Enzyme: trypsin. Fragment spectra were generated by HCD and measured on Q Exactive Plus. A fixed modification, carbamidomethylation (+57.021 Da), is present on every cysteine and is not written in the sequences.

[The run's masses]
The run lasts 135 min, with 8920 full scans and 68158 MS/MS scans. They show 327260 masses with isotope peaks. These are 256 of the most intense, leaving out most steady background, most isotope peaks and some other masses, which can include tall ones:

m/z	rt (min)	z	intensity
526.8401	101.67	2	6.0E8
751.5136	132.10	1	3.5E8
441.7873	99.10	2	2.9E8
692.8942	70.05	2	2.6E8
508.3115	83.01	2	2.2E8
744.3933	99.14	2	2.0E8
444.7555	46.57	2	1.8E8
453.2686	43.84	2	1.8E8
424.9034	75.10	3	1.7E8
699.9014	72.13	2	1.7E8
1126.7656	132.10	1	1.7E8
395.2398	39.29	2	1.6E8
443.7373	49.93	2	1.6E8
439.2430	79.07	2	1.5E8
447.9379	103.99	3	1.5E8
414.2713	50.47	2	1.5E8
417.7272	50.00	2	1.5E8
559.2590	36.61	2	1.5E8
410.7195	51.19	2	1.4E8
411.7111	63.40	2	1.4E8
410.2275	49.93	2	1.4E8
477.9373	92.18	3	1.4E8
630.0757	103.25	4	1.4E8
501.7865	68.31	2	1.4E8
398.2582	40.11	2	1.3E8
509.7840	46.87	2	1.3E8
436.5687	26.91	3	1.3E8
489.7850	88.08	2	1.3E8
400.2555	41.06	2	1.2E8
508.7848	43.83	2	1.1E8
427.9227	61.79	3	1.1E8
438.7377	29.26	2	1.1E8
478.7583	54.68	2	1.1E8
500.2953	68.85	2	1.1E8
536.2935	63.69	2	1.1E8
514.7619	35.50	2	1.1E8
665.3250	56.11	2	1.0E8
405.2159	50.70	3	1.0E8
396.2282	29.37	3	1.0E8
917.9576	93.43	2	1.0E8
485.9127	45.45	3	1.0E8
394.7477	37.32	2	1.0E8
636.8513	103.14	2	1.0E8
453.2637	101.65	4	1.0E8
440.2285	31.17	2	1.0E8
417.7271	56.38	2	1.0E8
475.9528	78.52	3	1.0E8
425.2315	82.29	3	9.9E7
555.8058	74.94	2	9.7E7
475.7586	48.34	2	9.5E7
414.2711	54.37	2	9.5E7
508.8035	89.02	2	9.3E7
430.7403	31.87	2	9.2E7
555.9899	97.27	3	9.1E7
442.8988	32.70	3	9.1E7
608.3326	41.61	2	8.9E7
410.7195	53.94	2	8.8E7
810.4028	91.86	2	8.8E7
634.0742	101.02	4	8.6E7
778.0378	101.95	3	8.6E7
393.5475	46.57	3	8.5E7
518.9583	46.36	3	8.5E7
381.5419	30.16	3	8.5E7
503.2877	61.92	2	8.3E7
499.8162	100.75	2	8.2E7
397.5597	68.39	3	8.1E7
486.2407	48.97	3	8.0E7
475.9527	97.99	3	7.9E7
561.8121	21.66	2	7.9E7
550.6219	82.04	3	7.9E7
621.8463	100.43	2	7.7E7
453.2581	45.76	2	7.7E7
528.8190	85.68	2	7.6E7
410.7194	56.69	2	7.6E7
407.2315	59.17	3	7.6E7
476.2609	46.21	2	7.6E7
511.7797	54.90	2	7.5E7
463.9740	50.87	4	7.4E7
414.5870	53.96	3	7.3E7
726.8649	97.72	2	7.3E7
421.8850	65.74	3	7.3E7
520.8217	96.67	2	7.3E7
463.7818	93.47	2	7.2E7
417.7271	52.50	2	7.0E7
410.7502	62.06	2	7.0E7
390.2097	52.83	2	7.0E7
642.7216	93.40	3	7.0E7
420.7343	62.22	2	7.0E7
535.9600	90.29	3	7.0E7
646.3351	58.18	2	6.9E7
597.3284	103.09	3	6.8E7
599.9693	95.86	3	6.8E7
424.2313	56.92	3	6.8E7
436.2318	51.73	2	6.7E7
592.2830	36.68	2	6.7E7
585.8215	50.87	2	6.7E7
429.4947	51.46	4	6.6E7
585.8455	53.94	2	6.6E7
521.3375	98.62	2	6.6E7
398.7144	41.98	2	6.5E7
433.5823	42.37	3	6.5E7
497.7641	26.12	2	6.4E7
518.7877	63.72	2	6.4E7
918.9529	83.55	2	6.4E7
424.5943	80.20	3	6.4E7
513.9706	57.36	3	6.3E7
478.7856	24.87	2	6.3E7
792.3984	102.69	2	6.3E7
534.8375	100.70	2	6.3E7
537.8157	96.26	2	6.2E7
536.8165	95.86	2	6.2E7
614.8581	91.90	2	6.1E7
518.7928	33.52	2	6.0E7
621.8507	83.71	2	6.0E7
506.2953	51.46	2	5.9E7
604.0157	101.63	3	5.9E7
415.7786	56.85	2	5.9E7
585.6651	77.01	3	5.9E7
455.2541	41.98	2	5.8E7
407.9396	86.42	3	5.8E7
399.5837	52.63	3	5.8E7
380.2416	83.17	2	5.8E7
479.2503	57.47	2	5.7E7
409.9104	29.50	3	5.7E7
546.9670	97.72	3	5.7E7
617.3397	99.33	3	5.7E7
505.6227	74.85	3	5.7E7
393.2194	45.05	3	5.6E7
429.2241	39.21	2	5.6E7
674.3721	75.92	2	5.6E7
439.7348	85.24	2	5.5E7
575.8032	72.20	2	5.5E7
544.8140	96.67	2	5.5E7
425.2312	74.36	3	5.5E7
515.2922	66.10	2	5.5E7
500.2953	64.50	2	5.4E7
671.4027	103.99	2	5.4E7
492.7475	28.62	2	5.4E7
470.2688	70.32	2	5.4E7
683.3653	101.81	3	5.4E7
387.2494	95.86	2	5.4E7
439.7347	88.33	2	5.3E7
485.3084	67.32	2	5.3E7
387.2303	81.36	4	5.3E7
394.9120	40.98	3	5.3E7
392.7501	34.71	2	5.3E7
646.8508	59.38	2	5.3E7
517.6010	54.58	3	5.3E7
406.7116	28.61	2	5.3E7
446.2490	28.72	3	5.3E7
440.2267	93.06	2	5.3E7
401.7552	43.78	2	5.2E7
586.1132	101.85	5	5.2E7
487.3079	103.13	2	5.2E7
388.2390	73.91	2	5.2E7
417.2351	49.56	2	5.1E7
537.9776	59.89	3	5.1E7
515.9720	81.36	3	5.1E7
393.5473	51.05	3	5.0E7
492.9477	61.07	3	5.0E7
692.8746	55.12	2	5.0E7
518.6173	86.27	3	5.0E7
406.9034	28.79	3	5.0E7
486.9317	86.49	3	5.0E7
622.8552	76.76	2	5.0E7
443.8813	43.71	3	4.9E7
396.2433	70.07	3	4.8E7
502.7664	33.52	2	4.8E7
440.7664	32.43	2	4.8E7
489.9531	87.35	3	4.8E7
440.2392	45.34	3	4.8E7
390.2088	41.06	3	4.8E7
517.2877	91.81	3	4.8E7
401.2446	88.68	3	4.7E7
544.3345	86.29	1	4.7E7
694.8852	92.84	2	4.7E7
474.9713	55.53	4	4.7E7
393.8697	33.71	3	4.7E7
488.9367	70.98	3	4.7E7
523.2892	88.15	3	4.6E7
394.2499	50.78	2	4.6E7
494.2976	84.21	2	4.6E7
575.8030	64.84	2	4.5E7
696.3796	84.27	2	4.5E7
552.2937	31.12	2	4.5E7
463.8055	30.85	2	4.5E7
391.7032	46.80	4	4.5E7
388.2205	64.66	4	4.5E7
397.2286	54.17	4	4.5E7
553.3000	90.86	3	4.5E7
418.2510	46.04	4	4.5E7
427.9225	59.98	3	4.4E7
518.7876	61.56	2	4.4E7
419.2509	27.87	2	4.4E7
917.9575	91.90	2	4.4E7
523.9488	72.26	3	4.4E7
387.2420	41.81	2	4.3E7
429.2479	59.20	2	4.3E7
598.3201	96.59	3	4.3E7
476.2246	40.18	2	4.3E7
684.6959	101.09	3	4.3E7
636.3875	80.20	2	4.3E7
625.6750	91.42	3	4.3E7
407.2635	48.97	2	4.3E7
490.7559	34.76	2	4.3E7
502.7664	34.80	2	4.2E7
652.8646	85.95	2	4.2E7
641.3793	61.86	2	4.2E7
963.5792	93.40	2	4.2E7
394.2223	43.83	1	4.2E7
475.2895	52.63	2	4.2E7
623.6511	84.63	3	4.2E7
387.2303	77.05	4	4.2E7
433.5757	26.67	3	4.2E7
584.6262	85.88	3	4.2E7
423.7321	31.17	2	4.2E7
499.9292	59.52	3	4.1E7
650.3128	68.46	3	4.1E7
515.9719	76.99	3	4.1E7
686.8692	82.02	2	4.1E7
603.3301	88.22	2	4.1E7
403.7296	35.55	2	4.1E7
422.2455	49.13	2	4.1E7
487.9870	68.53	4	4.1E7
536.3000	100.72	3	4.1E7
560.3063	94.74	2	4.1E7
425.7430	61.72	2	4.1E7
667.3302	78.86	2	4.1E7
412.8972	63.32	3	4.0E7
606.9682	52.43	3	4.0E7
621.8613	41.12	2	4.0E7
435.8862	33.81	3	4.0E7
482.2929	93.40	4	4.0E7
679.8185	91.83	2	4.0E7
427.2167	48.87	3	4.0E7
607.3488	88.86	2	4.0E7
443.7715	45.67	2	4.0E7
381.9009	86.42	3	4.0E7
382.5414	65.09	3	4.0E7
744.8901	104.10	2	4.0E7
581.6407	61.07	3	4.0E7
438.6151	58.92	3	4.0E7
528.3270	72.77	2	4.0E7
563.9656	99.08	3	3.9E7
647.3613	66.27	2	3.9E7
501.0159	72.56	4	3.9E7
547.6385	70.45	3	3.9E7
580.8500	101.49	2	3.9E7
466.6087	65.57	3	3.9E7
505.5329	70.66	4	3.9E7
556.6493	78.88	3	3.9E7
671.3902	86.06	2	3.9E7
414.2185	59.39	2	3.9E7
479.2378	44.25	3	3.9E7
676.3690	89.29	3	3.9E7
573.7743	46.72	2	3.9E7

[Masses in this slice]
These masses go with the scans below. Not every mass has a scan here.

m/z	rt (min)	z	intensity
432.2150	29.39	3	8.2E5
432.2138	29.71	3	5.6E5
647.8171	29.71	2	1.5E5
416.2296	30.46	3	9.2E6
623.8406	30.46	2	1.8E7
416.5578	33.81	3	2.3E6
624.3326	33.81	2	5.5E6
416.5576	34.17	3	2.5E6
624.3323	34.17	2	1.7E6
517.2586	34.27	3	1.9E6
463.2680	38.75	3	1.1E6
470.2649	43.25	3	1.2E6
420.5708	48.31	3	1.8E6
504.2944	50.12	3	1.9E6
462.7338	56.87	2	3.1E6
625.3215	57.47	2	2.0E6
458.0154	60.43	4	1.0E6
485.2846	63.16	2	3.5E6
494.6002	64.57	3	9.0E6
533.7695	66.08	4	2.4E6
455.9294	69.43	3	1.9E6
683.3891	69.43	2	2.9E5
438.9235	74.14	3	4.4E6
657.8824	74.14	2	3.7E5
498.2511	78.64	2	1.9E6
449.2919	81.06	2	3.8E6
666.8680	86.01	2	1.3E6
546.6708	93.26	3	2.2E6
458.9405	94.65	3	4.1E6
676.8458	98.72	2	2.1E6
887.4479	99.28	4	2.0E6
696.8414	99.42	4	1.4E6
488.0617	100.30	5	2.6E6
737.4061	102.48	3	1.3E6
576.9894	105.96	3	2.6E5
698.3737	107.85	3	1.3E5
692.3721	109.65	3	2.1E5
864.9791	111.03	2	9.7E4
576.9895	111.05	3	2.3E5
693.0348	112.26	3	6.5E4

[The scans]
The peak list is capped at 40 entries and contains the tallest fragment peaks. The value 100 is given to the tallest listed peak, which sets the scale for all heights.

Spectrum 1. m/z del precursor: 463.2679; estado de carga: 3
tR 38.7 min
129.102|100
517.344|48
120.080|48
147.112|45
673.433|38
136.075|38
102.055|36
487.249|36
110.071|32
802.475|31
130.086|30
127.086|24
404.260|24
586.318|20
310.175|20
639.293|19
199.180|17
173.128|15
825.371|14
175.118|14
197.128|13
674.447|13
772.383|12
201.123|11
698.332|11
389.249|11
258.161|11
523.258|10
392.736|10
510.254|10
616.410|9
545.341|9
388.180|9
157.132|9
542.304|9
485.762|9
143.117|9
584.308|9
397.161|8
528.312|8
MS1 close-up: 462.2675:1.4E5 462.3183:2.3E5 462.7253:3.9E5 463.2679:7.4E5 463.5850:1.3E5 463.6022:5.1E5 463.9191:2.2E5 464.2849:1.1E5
Ion assignments: 147.112 y1, 404.260 y3, 517.344 y4, 616.410 y5, 673.433 y6, 802.475 y7, 388.180 b4, 487.249 b5, 586.318 b6, 772.383 b8, 129.102 y1-H2O, 130.086 y1-NH3, 392.736 y7-H2O²⁺, 698.332 b7-NH3, 102.055 immonium E
Match: KSGDVVEGVITRK
Estimated probability: 99%
Other contenders: none in contention

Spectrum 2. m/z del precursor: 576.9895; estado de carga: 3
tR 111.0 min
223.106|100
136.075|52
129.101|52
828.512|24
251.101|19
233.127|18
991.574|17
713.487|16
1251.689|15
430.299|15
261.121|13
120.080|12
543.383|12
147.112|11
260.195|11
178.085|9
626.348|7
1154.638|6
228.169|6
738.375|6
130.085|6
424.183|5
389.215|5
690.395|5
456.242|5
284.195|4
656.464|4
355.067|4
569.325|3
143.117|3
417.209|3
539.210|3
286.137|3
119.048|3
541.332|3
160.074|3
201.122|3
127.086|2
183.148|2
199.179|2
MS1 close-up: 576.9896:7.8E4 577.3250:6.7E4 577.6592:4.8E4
Ion assignments: 147.112 y1, 260.195 y2, 430.299 y4, 543.383 y5, 656.464 y6, 713.487 y7, 828.512 y8, 991.574 y9, 1154.638 y10, 1251.689 y11, 626.348 y11²⁺, 690.395 y12²⁺, 251.101 b2, 738.375 b6, 129.101 y1-H2O, 130.085 y1-NH3, 223.106 a2, 228.169 internal-VK, 233.127 internal-PY-CO, 261.121 internal-PY, 284.195 internal-GLL, 286.137 internal-N(+0.98)GL, 389.215 internal-KPY, 424.183 internal-PYY, 539.210 internal-PYYN(+0.98), 136.075 immonium Y
Match: SYVKPYYN(+0.98)GLLGILK
Estimated probability: 99%
Other contenders: none in contention

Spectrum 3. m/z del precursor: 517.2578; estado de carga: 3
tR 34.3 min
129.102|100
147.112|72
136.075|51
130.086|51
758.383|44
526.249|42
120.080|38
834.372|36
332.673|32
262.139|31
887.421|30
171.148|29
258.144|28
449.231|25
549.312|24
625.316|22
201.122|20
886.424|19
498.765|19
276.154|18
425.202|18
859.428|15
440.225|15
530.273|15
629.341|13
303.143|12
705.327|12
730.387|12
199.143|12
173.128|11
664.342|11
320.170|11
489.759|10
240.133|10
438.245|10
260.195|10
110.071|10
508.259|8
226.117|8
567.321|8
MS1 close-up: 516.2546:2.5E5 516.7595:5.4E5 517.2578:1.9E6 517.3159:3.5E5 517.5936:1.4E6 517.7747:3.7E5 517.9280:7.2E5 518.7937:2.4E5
Ion assignments: 147.112 y1, 262.139 y2, 425.202 y3, 526.249 y4, 625.316 y5, 886.424 y8, 320.170 b2, 549.312 b4, 664.342 b5, 332.673 b5²⁺, 129.102 y1-H2O, 130.086 y1-NH3, 303.143 b2-NH3, 173.128 internal-VT-CO, 201.122 internal-VT, 120.080 immonium F, 136.075 immonium Y
Match: YRTKDGGFVTYDK
Estimated probability: 99%
Other contenders: none in contention

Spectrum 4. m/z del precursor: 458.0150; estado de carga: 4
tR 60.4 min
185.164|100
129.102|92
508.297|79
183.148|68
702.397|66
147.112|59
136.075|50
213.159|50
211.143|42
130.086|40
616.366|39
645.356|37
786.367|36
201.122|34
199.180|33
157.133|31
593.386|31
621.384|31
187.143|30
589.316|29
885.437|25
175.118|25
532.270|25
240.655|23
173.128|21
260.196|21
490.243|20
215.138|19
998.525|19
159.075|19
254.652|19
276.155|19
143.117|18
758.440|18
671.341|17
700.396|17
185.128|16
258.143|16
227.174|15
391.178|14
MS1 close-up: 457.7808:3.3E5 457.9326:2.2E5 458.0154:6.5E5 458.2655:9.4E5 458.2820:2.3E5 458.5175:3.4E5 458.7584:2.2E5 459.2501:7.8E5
Ion assignments: 147.112 y1, 671.341 y7, 786.367 y8, 885.437 y9, 998.525 y10, 508.297 b4, 254.652 b4²⁺, 621.384 b5, 129.102 y1-H2O, 130.086 y1-NH3, 593.386 a5
Match: RLTHLPIIVDSAHATGK
Estimated probability: 90%
Other contenders: none in contention

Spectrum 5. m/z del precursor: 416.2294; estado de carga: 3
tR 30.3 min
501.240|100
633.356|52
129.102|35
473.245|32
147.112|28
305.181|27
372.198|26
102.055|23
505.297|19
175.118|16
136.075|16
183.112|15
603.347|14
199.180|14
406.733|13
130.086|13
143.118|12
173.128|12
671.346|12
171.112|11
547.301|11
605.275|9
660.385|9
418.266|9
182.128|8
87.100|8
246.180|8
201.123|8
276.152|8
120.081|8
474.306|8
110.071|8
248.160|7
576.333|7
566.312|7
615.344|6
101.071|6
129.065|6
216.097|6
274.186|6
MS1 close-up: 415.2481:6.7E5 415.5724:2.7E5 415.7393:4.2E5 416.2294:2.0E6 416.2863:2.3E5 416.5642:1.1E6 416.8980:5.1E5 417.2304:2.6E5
Ion assignments: 147.112 y1, 248.160 y2, 305.181 y3, 418.266 y4, 505.297 y5, 576.333 y6, 633.356 y7, 372.198 b3, 501.240 b4, 671.346 b6, 129.102 y1-H2O, 130.086 y1-NH3, 201.123 y4-NH3²⁺, 615.344 y7-H2O, 473.245 a4, 101.071 internal-GA-CO, 129.065 internal-GA, 143.118 internal-LG-CO, 171.112 internal-LG, 216.097 internal-TN, 102.055 immonium E
Match: RTNELGASIGTK
Estimated probability: 99%
Other contenders: none in contention

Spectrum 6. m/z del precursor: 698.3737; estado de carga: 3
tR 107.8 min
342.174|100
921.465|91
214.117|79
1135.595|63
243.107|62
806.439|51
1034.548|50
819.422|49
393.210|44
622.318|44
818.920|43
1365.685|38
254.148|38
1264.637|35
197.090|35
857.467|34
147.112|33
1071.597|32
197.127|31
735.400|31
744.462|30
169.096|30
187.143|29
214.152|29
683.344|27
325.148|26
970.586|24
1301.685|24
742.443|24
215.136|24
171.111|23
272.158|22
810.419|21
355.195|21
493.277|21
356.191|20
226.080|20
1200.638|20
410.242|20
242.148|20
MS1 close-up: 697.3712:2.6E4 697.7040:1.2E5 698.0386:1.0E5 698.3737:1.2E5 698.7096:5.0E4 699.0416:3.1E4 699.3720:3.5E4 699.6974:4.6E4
Ion assignments: 147.112 y1, 493.277 y4, 622.318 y5, 735.400 y6, 806.439 y7, 921.465 y8, 1034.548 y9, 1135.595 y10, 1264.637 y11, 1365.685 y12, 683.344 y12²⁺, 818.920 y15²⁺, 214.117 b2, 342.174 b3, 742.443 y7-CH4SO, 857.467 y8-CH4SO, 1071.597 y10-CH4SO, 1200.638 y11-CH4SO, 1301.685 y12-CH4SO, 197.090 b2-NH3, 325.148 b3-NH3, 171.111 internal-IG, 187.143 internal-TL-CO, 197.127 internal-TL-H2O, 214.152 internal-QI-CO, 215.136 internal-TL, 242.148 internal-QI, 243.107 internal-NQ, 254.148 internal-IGT-H2O, 272.158 internal-IGT, 356.191 internal-NQI, 819.422 y15²⁺ isotope
Match: VNQIGTLTETLDAIEM(+15.99)AKK isolated at M+2
Estimated probability: 99%
Other contenders: none in contention

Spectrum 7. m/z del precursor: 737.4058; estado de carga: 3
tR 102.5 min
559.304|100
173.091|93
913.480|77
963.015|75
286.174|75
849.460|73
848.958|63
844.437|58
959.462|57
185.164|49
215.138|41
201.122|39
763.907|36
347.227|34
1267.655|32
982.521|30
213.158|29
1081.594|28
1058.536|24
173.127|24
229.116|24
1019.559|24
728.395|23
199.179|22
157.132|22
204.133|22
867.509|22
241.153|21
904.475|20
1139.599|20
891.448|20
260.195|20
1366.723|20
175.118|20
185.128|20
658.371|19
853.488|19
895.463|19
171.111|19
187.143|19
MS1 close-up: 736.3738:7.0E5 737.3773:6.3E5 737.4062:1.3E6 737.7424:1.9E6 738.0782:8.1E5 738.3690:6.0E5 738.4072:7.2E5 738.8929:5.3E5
Ion assignments: 260.195 y2, 347.227 y3, 559.304 y5, 658.371 y6, 844.437 y8, 959.462 y9, 1058.536 y10, 728.395 y13²⁺, 763.907 y14²⁺, 848.958 y16²⁺, 913.480 y17²⁺, 963.015 y18²⁺, 1019.559 y19²⁺, 173.091 b2, 286.174 b3, 904.475 y17-H2O²⁺, 157.132 internal-AI-CO, 171.111 internal-GL, 173.127 internal-SL-CO, 185.128 internal-AI, 185.164 internal-IV-CO, 201.122 internal-SL, 213.158 internal-IV, 229.116 internal-VE, 849.460 y16²⁺ isotope
Match: TAIVEGLAQRIVN(+0.98)GEVPDSLK
Estimated probability: 99%
Other contenders: none in contention

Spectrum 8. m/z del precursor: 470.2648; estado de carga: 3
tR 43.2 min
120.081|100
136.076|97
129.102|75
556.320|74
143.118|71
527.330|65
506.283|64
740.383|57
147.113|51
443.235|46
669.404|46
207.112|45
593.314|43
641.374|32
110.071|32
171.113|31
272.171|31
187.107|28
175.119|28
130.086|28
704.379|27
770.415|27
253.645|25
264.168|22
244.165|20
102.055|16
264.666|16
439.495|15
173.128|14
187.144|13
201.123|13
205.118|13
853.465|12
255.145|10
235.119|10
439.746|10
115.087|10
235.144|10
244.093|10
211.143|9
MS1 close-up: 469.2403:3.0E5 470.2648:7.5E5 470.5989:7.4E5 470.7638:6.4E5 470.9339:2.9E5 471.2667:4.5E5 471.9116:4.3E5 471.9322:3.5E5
Ion assignments: 175.119 y1, 272.171 y2, 205.118 y3²⁺, 506.283 y4, 253.645 y4²⁺, 593.314 y5, 740.383 y6, 853.465 y7, 443.235 b4, 556.320 b5, 669.404 b6, 255.145 y2-NH3, 235.119 internal-PH, 110.071 immonium H, 120.081 immonium F
Match: TRNAIIFSPHPR
Estimated probability: 99%
Other contenders: none in contention

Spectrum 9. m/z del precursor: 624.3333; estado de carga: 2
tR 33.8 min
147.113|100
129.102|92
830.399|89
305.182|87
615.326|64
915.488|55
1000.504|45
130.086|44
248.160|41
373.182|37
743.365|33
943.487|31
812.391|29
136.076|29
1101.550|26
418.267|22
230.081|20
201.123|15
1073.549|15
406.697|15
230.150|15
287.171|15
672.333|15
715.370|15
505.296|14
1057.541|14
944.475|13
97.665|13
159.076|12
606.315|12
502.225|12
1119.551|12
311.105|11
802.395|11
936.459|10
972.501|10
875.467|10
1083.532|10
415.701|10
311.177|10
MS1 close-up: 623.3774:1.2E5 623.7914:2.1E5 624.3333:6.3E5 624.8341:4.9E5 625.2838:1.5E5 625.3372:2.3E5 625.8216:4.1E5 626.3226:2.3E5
Compared with scan 5, this peptide measures about 0.99 Da heavier. Shared peaks include that scan's y1, y2, y3, y4 and y5. Shifted by that mass: scan 5's b3 to 373.182, b4 to 502.225, b6 to 672.333.
Ion assignments: 147.113 y1, 248.160 y2, 305.182 y3, 418.267 y4, 505.296 y5, 373.182 b3, 502.225 b4, 672.333 b6, 743.365 b7, 830.399 b8, 415.701 b8²⁺, 943.487 b9, 1000.504 b10, 1101.550 b11, 129.102 y1-H2O, 130.086 y1-NH3, 230.150 y2-H2O, 287.171 y3-H2O, 972.501 y10-H2O, 1073.549 y11-H2O, 812.391 b8-H2O, 406.697 b8-H2O²⁺, 1083.532 b11-H2O, 715.370 a7, 915.488 a9, 615.326 prec-H2O²⁺, 159.076 internal-AS, 201.123 internal-SI
Match: RTN(+0.98)ELGASIGTK
Estimated probability: 98%
Other contenders: none in contention

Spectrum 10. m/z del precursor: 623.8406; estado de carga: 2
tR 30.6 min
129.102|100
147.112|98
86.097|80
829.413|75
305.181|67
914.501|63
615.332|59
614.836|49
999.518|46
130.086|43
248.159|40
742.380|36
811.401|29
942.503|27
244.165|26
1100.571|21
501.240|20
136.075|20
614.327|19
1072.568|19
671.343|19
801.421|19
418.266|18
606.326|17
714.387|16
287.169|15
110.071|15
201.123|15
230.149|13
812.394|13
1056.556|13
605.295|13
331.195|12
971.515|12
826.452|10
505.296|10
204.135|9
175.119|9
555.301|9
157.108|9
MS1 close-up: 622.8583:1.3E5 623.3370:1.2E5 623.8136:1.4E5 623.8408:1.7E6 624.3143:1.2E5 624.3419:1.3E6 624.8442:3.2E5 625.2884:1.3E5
Same neutral mass as scan 5, at another charge and at about the same time. Recurring here: scan 5's b4, b6, y1, y2, y3, y4 and y5.
Ion assignments: 147.112 y1, 248.159 y2, 305.181 y3, 418.266 y4, 505.296 y5, 501.240 b4, 614.327 b5, 671.343 b6, 742.380 b7, 829.413 b8, 942.503 b9, 999.518 b10, 1100.571 b11, 129.102 y1-H2O, 130.086 y1-NH3, 230.149 y2-H2O, 287.169 y3-H2O, 971.515 y10-H2O, 1072.568 y11-H2O, 811.401 b8-H2O, 812.394 b8-NH3, 714.387 a7, 801.421 a8, 914.501 a9, 614.836 prec-H2O²⁺, 615.332 prec-NH3²⁺, 201.123 internal-SI, 86.097 immonium L/I
Match: RTNELGASIGTK
Estimated probability: 99%
Other contenders: none in contention

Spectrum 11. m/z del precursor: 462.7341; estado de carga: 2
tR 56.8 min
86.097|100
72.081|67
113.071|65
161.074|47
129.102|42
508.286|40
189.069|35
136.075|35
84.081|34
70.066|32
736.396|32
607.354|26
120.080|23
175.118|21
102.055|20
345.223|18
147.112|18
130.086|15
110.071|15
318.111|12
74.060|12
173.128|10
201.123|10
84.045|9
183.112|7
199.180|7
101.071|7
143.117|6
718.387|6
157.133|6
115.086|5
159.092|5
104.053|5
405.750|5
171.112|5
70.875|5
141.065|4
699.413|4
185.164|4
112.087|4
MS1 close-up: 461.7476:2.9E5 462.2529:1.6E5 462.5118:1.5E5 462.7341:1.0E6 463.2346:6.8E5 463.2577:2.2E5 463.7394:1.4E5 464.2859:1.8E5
Ion assignments: 175.118 y1, 345.223 y3, 508.286 y4, 607.354 y5, 736.396 y6, 189.069 b2, 318.111 b3, 718.387 y6-H2O, 161.074 a2, 143.117 internal-GI-CO, 171.112 internal-GI, 72.081 immonium V, 84.045 immonium E-H2O, 86.097 immonium L/I, 102.055 immonium E, 104.053 immonium M, 112.087 immonium R-NH3, 136.075 immonium Y
Match: GMEVYGIR
Estimated probability: 85%
Other contenders: none in contention

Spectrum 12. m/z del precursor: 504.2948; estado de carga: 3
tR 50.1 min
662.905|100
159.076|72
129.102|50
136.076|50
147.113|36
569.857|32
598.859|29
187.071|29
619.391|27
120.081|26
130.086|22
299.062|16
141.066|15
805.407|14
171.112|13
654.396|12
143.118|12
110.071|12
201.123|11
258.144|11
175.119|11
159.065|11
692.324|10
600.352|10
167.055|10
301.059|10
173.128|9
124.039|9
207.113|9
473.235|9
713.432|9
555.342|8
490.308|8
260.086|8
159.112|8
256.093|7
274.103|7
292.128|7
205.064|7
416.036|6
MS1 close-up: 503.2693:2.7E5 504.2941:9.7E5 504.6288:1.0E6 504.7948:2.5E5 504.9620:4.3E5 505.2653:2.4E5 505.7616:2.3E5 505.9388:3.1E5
Ion assignments: 147.113 y1, 600.352 y5, 713.432 y6, 569.857 y10²⁺, 619.391 y11²⁺, 662.905 y12²⁺, 187.071 b2, 274.103 b3, 129.102 y1-H2O, 130.086 y1-NH3, 201.123 y2-NH3, 654.396 y12-NH3²⁺, 256.093 b3-H2O, 159.076 a2, 258.144 internal-ASV
Match: N(+0.98)ASVGRVLIERPAK
Estimated probability: 90%
Other contenders: none in contention

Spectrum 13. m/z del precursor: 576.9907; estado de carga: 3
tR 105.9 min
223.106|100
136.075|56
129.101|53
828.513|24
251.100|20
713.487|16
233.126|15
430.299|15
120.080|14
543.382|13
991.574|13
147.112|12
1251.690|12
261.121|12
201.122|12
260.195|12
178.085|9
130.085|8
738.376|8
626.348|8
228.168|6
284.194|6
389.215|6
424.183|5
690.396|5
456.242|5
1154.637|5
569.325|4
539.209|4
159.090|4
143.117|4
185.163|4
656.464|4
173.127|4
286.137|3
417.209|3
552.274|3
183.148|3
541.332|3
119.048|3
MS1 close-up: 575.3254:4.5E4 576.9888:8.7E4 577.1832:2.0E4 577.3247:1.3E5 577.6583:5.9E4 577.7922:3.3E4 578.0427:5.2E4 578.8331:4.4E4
Same precursor as scan 2, but 5 min earlier. The peaks in common include scan 2's y6, y7, y8, y9, y10, y11, y11²⁺ and y12²⁺.
Ion assignments: 147.112 y1, 260.195 y2, 430.299 y4, 543.382 y5, 656.464 y6, 713.487 y7, 828.513 y8, 991.574 y9, 1154.637 y10, 1251.690 y11, 626.348 y11²⁺, 690.396 y12²⁺, 251.100 b2, 738.376 b6, 129.101 y1-H2O, 130.085 y1-NH3, 223.106 a2, 228.168 internal-VK, 233.126 internal-PY-CO, 261.121 internal-PY, 284.194 internal-GLL, 286.137 internal-N(+0.98)GL, 389.215 internal-KPY, 424.183 internal-PYY, 539.209 internal-PYYN(+0.98), 552.274 internal-KPYY, 136.075 immonium Y
Match: SYVKPYYN(+0.98)GLLGILK
Estimated probability: 99%
Other contenders: none in contention

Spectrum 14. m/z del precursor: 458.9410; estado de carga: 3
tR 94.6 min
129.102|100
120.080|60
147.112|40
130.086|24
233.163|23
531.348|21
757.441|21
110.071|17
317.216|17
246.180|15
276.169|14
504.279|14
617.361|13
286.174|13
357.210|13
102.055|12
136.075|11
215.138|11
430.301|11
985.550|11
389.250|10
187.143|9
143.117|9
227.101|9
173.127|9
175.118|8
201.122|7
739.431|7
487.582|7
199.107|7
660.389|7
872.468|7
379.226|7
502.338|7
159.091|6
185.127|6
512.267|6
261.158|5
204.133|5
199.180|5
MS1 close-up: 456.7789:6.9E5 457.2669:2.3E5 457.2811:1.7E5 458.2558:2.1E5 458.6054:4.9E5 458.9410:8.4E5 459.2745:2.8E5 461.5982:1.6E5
Ion assignments: 147.112 y1, 246.180 y2, 317.216 y3, 430.301 y4, 531.348 y5, 660.389 y6, 757.441 y7, 379.226 y7²⁺, 872.468 y8, 985.550 y9, 261.158 b2, 389.250 b3, 502.338 b4, 617.361 b5, 129.102 y1-H2O, 130.086 y1-NH3, 739.431 y7-H2O, 233.163 a2, 185.127 internal-LA, 187.143 internal-TL-CO, 199.107 internal-PE-CO, 215.138 internal-TL, 227.101 internal-PE, 276.169 internal-FK, 286.174 internal-TLA, 357.210 internal-KLD, 504.279 internal-FKLD, 512.267 internal-PETLA, 102.055 immonium E, 120.080 immonium F
Match: LFKLDPETLAVK isolated at M+1
Estimated probability: 99%
Other contenders: none in contention

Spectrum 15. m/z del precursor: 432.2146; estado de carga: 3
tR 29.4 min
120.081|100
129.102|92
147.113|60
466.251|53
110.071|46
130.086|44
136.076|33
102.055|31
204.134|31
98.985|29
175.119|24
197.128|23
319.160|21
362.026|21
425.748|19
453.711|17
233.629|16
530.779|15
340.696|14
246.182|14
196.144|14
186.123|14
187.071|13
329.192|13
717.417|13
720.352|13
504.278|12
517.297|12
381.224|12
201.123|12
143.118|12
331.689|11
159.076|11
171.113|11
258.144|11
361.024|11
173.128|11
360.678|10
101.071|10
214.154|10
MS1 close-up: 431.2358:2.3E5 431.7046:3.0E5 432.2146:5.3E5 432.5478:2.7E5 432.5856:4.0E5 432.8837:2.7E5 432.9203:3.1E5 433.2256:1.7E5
Ion assignments: 147.113 y1, 204.134 y2, 319.160 y3, 504.278 y5, 720.352 y7, 360.678 y7²⁺, 453.711 y9²⁺, 129.102 y1-H2O, 130.086 y1-NH3, 186.123 y2-H2O, 101.071 a1, 214.154 a2, 102.055 immonium E, 120.081 immonium F
Match: QLFGESEGKDGK
Estimated probability: 99%
Other contenders: none in contention

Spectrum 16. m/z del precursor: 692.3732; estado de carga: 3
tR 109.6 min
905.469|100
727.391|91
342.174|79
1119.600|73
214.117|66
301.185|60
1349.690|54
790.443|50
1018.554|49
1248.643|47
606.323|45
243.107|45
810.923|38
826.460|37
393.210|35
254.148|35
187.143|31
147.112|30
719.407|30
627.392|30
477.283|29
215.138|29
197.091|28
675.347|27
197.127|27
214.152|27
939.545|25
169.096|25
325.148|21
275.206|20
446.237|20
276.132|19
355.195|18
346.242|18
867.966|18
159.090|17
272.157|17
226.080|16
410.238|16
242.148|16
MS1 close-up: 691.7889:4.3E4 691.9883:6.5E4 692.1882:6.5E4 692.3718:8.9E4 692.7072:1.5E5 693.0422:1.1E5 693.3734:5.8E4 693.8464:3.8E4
Ion assignments: 147.112 y1, 275.206 y2, 346.242 y3, 477.283 y4, 606.323 y5, 719.407 y6, 790.443 y7, 905.469 y8, 1018.554 y9, 1119.600 y10, 1248.643 y11, 1349.690 y12, 675.347 y12²⁺, 810.923 y15²⁺, 214.117 b2, 342.174 b3, 197.091 b2-NH3, 325.148 b3-NH3, 187.143 internal-TL-CO, 197.127 internal-TL-H2O, 214.152 internal-QI-CO, 215.138 internal-TL, 242.148 internal-QI, 243.107 internal-NQ, 254.148 internal-IGT-H2O, 272.157 internal-IGT
Match: VNQIGTLTETLDAIEMAKK
Estimated probability: 99%
Other contenders: none in contention

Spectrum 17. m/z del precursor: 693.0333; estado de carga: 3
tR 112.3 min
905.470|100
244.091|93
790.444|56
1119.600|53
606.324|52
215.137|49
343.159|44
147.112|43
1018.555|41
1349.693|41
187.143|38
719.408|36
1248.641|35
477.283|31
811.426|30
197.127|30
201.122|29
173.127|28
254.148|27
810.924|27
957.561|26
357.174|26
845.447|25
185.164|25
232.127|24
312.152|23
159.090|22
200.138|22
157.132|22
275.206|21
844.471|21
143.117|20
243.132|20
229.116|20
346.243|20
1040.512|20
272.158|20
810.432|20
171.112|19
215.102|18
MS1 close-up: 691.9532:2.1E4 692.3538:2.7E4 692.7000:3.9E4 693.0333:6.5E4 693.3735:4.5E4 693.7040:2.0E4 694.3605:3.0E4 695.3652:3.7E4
Ion assignments: 147.112 y1, 275.206 y2, 346.243 y3, 477.283 y4, 606.324 y5, 719.408 y6, 790.444 y7, 905.470 y8, 1018.555 y9, 1119.600 y10, 1248.641 y11, 1349.693 y12, 810.924 y15²⁺, 215.102 b2, 343.159 b3, 810.432 b8-H2O, 1040.512 b10-H2O, 143.117 internal-IG-CO, 171.112 internal-IG, 187.143 internal-TL-CO, 197.127 internal-TL-H2O, 200.138 internal-AK, 201.122 internal-LD-CO, 215.137 internal-TL, 229.116 internal-LD, 243.132 internal-IE, 244.091 internal-N(+0.98)Q, 254.148 internal-IGT-H2O, 272.158 internal-IGT, 357.174 internal-N(+0.98)QI, 811.426 y15²⁺ isotope
Match: VN(+0.98)QIGTLTETLDAIEMAKK isolated at M+1
Estimated probability: 90%
Other contenders: none in contention

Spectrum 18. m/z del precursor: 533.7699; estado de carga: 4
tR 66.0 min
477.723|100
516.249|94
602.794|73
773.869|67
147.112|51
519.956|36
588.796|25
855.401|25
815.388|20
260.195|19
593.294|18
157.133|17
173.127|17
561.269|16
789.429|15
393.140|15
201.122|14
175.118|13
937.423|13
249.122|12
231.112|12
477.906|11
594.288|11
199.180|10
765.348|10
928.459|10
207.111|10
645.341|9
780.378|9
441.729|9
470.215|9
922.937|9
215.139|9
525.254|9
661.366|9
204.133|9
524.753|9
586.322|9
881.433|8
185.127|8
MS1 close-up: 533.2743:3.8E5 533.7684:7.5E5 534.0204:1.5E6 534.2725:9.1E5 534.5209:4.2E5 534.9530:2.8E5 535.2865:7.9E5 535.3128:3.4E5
Ion assignments: 147.112 y1, 260.195 y2, 586.322 y4, 815.388 y6, 477.723 b7²⁺, 602.794 b9²⁺, 477.906 b11³⁺, 773.869 b12²⁺, 516.249 b12³⁺, 855.401 b13²⁺, 524.753 y8-NH3²⁺, 525.254 b8-H2O²⁺, 393.140 internal-NDY
Match: RYYAREDIHINDYYIK
Estimated probability: 99%
Other contenders: none in contention

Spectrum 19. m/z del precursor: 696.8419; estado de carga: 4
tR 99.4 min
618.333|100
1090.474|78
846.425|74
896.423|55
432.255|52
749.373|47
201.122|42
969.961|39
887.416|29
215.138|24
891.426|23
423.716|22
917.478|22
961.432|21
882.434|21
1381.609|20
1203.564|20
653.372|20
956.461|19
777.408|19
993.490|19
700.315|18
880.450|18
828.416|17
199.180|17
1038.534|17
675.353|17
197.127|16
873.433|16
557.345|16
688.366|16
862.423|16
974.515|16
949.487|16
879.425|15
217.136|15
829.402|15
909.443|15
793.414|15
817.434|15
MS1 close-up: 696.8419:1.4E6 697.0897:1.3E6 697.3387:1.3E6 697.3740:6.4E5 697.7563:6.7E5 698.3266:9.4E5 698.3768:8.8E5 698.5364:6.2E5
Ion assignments: 432.255 y4, 618.333 y5, 749.373 y6, 846.425 y7, 423.716 y7²⁺, 993.490 y8, 1381.609 y12, 201.122 b2, 896.423 b18²⁺, 969.961 b19²⁺, 828.416 y7-H2O, 829.402 y7-NH3, 887.416 b18-H2O²⁺
Match: ISTASVHASIIGEHGDSEFPMWSVAR
Estimated probability: 90%
Other contenders: none in contention

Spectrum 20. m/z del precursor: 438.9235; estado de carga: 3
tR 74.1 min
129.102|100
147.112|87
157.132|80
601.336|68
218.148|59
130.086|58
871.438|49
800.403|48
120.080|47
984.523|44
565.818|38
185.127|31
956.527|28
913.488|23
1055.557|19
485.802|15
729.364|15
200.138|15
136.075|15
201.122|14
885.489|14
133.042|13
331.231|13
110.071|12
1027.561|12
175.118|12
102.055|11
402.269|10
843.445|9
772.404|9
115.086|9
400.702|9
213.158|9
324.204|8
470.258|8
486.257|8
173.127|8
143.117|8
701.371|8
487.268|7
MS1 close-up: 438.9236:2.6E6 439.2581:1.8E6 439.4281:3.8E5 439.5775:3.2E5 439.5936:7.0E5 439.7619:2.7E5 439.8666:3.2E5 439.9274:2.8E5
Ion assignments: 147.112 y1, 218.148 y2, 331.231 y3, 402.269 y4, 485.802 y9²⁺, 324.204 y9³⁺, 565.818 y10²⁺, 601.336 y11²⁺, 185.127 b2, 729.364 b6, 913.488 b8, 984.523 b9, 129.102 y1-H2O, 130.086 y1-NH3, 200.138 y2-H2O, 201.122 y2-NH3, 157.132 a2, 701.371 a6, 885.489 a8, 956.527 a9, 102.055 immonium E, 133.042 immonium C(cam)
Match: LACVREIAALAK
Estimated probability: 95%
Other contenders: none in contention

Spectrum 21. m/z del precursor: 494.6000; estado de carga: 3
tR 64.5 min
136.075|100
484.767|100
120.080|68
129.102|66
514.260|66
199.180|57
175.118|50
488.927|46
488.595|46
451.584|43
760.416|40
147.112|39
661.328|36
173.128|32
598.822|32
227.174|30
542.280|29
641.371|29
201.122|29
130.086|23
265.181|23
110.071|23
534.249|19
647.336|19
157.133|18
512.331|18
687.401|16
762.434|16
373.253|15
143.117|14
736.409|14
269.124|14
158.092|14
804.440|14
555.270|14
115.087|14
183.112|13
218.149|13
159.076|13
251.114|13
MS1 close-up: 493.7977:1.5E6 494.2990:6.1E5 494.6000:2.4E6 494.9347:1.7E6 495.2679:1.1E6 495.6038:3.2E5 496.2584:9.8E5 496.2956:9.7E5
Ion assignments: none made
Match: none found

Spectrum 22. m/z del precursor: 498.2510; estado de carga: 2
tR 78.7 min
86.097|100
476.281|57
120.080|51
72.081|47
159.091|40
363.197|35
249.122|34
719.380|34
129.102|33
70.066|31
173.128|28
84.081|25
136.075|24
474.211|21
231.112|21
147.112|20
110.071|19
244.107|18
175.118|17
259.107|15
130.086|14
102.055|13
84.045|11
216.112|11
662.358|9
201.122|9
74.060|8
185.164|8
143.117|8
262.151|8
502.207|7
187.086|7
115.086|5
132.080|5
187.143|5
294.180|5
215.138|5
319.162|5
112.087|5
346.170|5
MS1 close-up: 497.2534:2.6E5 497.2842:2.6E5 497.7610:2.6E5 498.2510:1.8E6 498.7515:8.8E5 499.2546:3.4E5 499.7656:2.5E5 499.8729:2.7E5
Ion assignments: 175.118 y1, 262.151 y2, 363.197 y3, 476.281 y4, 662.358 y5, 719.380 y6, 346.170 y3-NH3, 259.107 b2-H2O, 502.207 b4-H2O, 102.055 a1, 249.122 a2, 187.143 internal-IT-CO, 215.138 internal-IT, 216.112 internal-GW-CO, 244.107 internal-GW, 74.060 immonium T, 84.045 immonium E-H2O, 86.097 immonium L/I, 112.087 immonium R-NH3, 120.080 immonium F, 159.091 immonium W
Match: EFGWITSR
Estimated probability: 99%
Other contenders: none in contention

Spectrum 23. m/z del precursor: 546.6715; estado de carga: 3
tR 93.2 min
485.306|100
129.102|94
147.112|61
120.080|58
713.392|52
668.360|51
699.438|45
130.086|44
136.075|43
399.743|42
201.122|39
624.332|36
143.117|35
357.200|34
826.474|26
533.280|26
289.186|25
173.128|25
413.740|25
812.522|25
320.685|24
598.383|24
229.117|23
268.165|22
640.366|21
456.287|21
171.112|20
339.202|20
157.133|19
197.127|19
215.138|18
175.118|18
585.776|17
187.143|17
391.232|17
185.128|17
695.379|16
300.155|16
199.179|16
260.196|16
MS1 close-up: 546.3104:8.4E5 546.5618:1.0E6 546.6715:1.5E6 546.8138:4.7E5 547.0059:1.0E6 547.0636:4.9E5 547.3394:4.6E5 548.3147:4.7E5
Ion assignments: 147.112 y1, 289.186 y3, 485.306 y5, 598.383 y6, 699.438 y7, 812.522 y8, 713.392 b6, 357.200 b6²⁺, 826.474 b7, 413.740 b7²⁺, 129.102 y1-H2O, 130.086 y1-NH3, 201.122 y2-NH3, 695.379 b6-H2O, 143.117 internal-VA-CO, 171.112 internal-VA, 187.143 internal-LT-CO, 197.127 internal-PV, 215.138 internal-LT, 229.117 internal-DI, 268.165 internal-PVA, 339.202 internal-PVAA
Match: RAKLEDILTIPVAAK
Estimated probability: 99%
Other contenders: none in contention

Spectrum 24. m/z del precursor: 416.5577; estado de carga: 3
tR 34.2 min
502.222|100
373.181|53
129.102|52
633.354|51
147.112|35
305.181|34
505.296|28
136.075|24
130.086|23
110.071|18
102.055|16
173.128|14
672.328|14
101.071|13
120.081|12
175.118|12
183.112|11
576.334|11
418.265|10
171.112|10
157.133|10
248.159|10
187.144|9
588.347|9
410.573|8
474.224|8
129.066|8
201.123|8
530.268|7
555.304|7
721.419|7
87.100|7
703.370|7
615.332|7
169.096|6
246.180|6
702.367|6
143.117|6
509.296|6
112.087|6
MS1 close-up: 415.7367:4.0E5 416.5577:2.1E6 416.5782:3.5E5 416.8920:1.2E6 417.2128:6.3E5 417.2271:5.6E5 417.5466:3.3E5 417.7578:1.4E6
Same neutral mass as scan 9, at another charge and at about the same time. The peaks in common include that scan's b3, b4, b6, y1, y2, y3, y4 and y5.
Ion assignments: 147.112 y1, 248.159 y2, 305.181 y3, 418.265 y4, 505.296 y5, 576.334 y6, 633.354 y7, 373.181 b3, 502.222 b4, 672.328 b6, 129.102 y1-H2O, 130.086 y1-NH3, 201.123 y4-NH3²⁺, 101.071 internal-GA-CO, 129.066 internal-GA, 143.117 internal-LG-CO, 171.112 internal-LG, 102.055 immonium E, 112.087 immonium R-NH3
Match: RTN(+0.98)ELGASIGTK
Estimated probability: 98%
Other contenders: none in contention

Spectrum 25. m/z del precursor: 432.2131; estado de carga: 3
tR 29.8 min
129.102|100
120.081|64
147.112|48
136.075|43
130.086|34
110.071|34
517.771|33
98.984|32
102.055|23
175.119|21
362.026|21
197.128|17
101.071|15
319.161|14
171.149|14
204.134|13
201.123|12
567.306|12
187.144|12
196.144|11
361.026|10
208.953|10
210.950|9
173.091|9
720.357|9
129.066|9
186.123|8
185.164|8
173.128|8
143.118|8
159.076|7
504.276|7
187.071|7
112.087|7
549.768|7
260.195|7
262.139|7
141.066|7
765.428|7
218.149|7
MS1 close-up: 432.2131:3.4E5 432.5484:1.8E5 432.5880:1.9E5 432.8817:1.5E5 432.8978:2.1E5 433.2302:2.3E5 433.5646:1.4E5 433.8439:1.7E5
The same precursor as scan 15 and at about the same time. Recurring here: scan 15's y1, y2, y3, y5 and y7.
Ion assignments: 147.112 y1, 204.134 y2, 319.161 y3, 504.276 y5, 720.357 y7, 129.102 y1-H2O, 130.086 y1-NH3, 186.123 y2-H2O, 101.071 a1, 102.055 immonium E, 120.081 immonium F
Match: QLFGESEGKDGK
Estimated probability: 90%
Other contenders: none in contention

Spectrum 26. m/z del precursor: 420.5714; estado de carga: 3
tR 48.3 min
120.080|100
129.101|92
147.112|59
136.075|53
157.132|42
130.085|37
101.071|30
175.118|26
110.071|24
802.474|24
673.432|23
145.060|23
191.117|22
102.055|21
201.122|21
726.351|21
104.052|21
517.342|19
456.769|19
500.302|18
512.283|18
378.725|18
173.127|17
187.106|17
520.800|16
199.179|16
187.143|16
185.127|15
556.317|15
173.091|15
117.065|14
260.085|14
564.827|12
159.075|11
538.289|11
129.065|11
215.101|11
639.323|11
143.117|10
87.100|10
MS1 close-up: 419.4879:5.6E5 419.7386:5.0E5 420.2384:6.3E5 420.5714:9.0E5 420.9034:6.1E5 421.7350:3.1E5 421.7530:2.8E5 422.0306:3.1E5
Against scan 1, this peptide measures about 128.09 Da lighter. Recurring here: that scan's y1, y4, y6 and y7. Shifted by that mass: scan 1's b4 to 260.085 (b3 here).
Ion assignments: 147.112 y1, 517.342 y4, 673.432 y6, 802.474 y7, 145.060 b2, 260.085 b3, 129.101 y1-H2O, 130.085 y1-NH3, 117.065 a2, 102.055 immonium E
Match: SGDVVEGVITRK
Estimated probability: 85%
Other contenders: none in contention

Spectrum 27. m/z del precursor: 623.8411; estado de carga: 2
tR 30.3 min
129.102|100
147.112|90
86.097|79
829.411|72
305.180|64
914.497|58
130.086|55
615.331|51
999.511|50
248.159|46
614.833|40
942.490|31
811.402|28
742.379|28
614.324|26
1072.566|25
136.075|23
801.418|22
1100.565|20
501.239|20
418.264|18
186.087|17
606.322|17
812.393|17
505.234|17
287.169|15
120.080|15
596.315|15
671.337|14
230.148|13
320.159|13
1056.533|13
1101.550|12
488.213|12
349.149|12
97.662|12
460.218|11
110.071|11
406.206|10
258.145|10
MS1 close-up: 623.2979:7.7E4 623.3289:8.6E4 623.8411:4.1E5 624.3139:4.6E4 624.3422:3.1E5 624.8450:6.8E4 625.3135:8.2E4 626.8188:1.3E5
The same precursor as scan 10 and at about the same time. The peaks in common include scan 10's b8, b9, b10, b11, y1, y2, y3 and y4.
Ion assignments: 147.112 y1, 248.159 y2, 305.180 y3, 418.264 y4, 501.239 b4, 614.324 b5, 671.337 b6, 742.379 b7, 829.411 b8, 942.490 b9, 999.511 b10, 1100.565 b11, 129.102 y1-H2O, 130.086 y1-NH3, 230.148 y2-H2O, 287.169 y3-H2O, 1072.566 y11-H2O, 596.315 b5-H2O, 811.402 b8-H2O, 406.206 b8-H2O²⁺, 801.418 a8, 914.497 a9, 614.833 prec-H2O²⁺, 615.331 prec-NH3²⁺, 258.145 internal-SIG, 86.097 immonium L/I
Match: RTNELGASIGTK
Estimated probability: 99%
Other contenders: none in contention

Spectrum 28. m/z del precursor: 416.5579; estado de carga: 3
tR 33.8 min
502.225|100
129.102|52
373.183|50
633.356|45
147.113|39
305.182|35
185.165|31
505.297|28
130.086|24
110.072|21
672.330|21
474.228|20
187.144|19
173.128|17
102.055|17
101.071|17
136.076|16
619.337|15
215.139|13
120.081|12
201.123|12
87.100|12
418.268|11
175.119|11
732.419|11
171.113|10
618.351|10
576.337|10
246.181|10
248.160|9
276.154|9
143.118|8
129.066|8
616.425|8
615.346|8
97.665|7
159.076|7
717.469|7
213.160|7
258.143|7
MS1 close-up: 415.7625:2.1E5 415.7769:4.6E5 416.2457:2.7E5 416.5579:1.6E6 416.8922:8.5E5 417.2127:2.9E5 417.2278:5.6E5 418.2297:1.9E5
The same neutral mass as scan 9, at another charge and at about the same time. Recurring here: scan 9's b3, b4, b6, y1, y2, y3, y4 and y5.
Ion assignments: 147.113 y1, 248.160 y2, 305.182 y3, 418.268 y4, 505.297 y5, 576.337 y6, 633.356 y7, 373.183 b3, 502.225 b4, 672.330 b6, 129.102 y1-H2O, 130.086 y1-NH3, 201.123 y4-NH3²⁺, 615.346 y7-H2O, 474.228 a4, 101.071 internal-GA-CO, 129.066 internal-GA, 143.118 internal-LG-CO, 159.076 internal-AS, 171.113 internal-LG, 258.143 internal-SIG, 102.055 immonium E
Match: RTN(+0.98)ELGASIGTK
Estimated probability: 98%
Other contenders: none in contention

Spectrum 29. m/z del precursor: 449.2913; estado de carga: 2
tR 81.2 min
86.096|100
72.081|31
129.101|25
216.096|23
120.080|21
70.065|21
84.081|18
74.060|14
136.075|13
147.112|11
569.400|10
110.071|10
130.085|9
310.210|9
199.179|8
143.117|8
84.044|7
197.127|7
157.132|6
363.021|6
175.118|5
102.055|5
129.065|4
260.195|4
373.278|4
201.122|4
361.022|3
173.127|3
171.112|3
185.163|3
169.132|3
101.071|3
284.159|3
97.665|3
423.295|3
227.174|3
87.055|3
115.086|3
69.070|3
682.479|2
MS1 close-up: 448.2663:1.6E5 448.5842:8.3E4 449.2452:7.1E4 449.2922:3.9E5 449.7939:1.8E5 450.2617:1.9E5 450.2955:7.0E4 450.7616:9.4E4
Ion assignments: 147.112 y1, 260.195 y2, 373.278 y3, 569.400 y5, 682.479 y6, 216.096 b2, 129.101 y1-H2O, 130.085 y1-NH3, 74.060 a1, 169.132 internal-PV-CO, 197.127 internal-PV, 199.179 internal-LL-CO, 227.174 internal-LL, 310.210 internal-IPV, 423.295 internal-IPVL, 70.065 immonium P, 72.081 immonium V, 84.081 immonium K-NH3, 86.096 immonium L/I, 87.055 immonium N
Match: TNIPVLLK
Estimated probability: 85%
Other contenders: none in contention

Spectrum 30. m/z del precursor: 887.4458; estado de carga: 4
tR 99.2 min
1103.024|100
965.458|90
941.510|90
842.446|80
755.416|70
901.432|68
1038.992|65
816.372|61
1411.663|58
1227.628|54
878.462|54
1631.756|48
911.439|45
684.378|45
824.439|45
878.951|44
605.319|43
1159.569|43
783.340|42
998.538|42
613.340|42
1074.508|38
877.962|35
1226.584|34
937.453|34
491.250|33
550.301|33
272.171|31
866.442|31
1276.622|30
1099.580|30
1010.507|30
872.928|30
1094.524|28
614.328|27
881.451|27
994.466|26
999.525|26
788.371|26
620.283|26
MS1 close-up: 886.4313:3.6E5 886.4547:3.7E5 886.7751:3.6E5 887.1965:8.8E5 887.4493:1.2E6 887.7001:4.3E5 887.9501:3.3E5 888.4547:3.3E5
Ion assignments: 491.250 y5, 620.283 y6, 783.340 y7, 911.439 y8, 1010.507 y9, 1226.584 y11, 1411.663 y13, 1631.756 y15, 816.372 y15²⁺, 872.928 y16²⁺, 901.432 y17²⁺, 965.458 y19²⁺, 1038.992 y20²⁺, 1074.508 y21²⁺, 1103.024 y22²⁺, 1159.569 y23²⁺, 613.340 b5, 684.378 b6, 755.416 b7, 842.446 b8, 941.510 b9, 998.538 b10, 1099.580 b11, 550.301 b11²⁺, 1227.628 b12, 614.328 b12²⁺, 1094.524 y22-NH3²⁺, 824.439 b8-H2O, 605.319 b12-H2O²⁺
Match: NTRQIAASVGTQLGAFGAGLGYGQSEVKYETGN(+0.98)AK isolated at M+2
Estimated probability: 90%
Other contenders: none in contention

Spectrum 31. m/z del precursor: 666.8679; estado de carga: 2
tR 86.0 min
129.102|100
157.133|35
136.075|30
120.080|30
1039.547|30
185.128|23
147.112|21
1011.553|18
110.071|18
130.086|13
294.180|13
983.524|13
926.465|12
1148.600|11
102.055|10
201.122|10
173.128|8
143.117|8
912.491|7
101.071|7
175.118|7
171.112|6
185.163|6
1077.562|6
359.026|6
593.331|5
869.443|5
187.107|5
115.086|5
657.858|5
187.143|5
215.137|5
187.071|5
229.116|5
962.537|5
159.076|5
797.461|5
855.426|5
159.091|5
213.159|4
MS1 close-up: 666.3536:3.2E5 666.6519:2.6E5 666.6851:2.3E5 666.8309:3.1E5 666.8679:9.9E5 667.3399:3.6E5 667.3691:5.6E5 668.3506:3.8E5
Ion assignments: none made
Match: unknown

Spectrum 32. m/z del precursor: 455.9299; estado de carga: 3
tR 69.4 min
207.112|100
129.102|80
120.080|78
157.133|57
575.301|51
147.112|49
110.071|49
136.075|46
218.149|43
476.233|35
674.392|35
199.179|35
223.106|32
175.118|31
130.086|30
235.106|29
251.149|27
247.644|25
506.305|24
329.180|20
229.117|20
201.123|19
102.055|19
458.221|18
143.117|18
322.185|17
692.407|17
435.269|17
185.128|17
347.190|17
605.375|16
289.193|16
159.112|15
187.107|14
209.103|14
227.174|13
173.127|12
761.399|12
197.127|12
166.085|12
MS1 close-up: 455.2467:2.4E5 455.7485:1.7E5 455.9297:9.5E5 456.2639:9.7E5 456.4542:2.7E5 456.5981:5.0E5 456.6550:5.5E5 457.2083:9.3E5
Ion assignments: 147.112 y1, 218.149 y2, 347.190 y3, 476.233 y4, 575.301 y5, 761.399 y7, 185.128 b2, 435.269 b4, 506.305 b5, 605.375 b6, 692.407 b7, 129.102 y1-H2O, 130.086 y1-NH3, 201.123 y2-NH3, 329.180 y3-H2O, 458.221 y4-H2O, 674.392 b7-H2O, 157.133 a2, 159.112 internal-VS-CO, 187.107 internal-VS, 199.179 internal-LL-CO, 209.103 internal-HA, 227.174 internal-LL, 229.117 internal-VE, 251.149 internal-LH, 322.185 internal-LHA, 102.055 immonium E, 110.071 immonium H
Match: ALLHAVSVVEEAK
Estimated probability: 99%
Other contenders: none in contention

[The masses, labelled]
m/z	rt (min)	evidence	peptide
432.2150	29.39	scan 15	QLFGESEGKDGK
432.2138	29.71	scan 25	QLFGESEGKDGK
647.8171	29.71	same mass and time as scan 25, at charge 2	QLFGESEGKDGK
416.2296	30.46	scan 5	RTNELGASIGTK
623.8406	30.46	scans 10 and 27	RTNELGASIGTK
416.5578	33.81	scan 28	RTN(+0.98)ELGASIGTK
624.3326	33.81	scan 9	RTN(+0.98)ELGASIGTK
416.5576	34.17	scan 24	RTN(+0.98)ELGASIGTK
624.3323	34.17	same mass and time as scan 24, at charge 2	RTN(+0.98)ELGASIGTK
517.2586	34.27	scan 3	YRTKDGGFVTYDK
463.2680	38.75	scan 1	KSGDVVEGVITRK
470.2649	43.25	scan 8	TRNAIIFSPHPR
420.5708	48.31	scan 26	SGDVVEGVITRK
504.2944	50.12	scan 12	N(+0.98)ASVGRVLIERPAK
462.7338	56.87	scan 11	GMEVYGIR
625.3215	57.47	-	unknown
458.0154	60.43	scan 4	RLTHLPIIVDSAHATGK
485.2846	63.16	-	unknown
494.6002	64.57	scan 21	unknown
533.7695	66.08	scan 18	RYYAREDIHINDYYIK
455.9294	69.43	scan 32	ALLHAVSVVEEAK
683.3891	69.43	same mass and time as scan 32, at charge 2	ALLHAVSVVEEAK
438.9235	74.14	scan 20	LACVREIAALAK
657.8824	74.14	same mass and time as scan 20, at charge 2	LACVREIAALAK
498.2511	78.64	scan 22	EFGWITSR
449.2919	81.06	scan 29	TNIPVLLK
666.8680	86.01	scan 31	unknown
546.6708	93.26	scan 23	RAKLEDILTIPVAAK
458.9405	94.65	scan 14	LFKLDPETLAVK isolated at M+1
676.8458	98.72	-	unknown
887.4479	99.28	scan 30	NTRQIAASVGTQLGAFGAGLGYGQSEVKYETGN(+0.98)AK isolated at M+2
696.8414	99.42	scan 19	ISTASVHASIIGEHGDSEFPMWSVAR
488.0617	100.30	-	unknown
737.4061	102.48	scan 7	TAIVEGLAQRIVN(+0.98)GEVPDSLK
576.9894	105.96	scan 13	SYVKPYYN(+0.98)GLLGILK
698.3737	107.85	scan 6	VNQIGTLTETLDAIEM(+15.99)AKK isolated at M+2
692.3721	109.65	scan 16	VNQIGTLTETLDAIEMAKK
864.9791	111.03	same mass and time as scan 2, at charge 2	SYVKPYYN(+0.98)GLLGILK
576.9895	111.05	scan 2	SYVKPYYN(+0.98)GLLGILK
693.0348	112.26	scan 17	VN(+0.98)QIGTLTETLDAIEMAKK isolated at M+1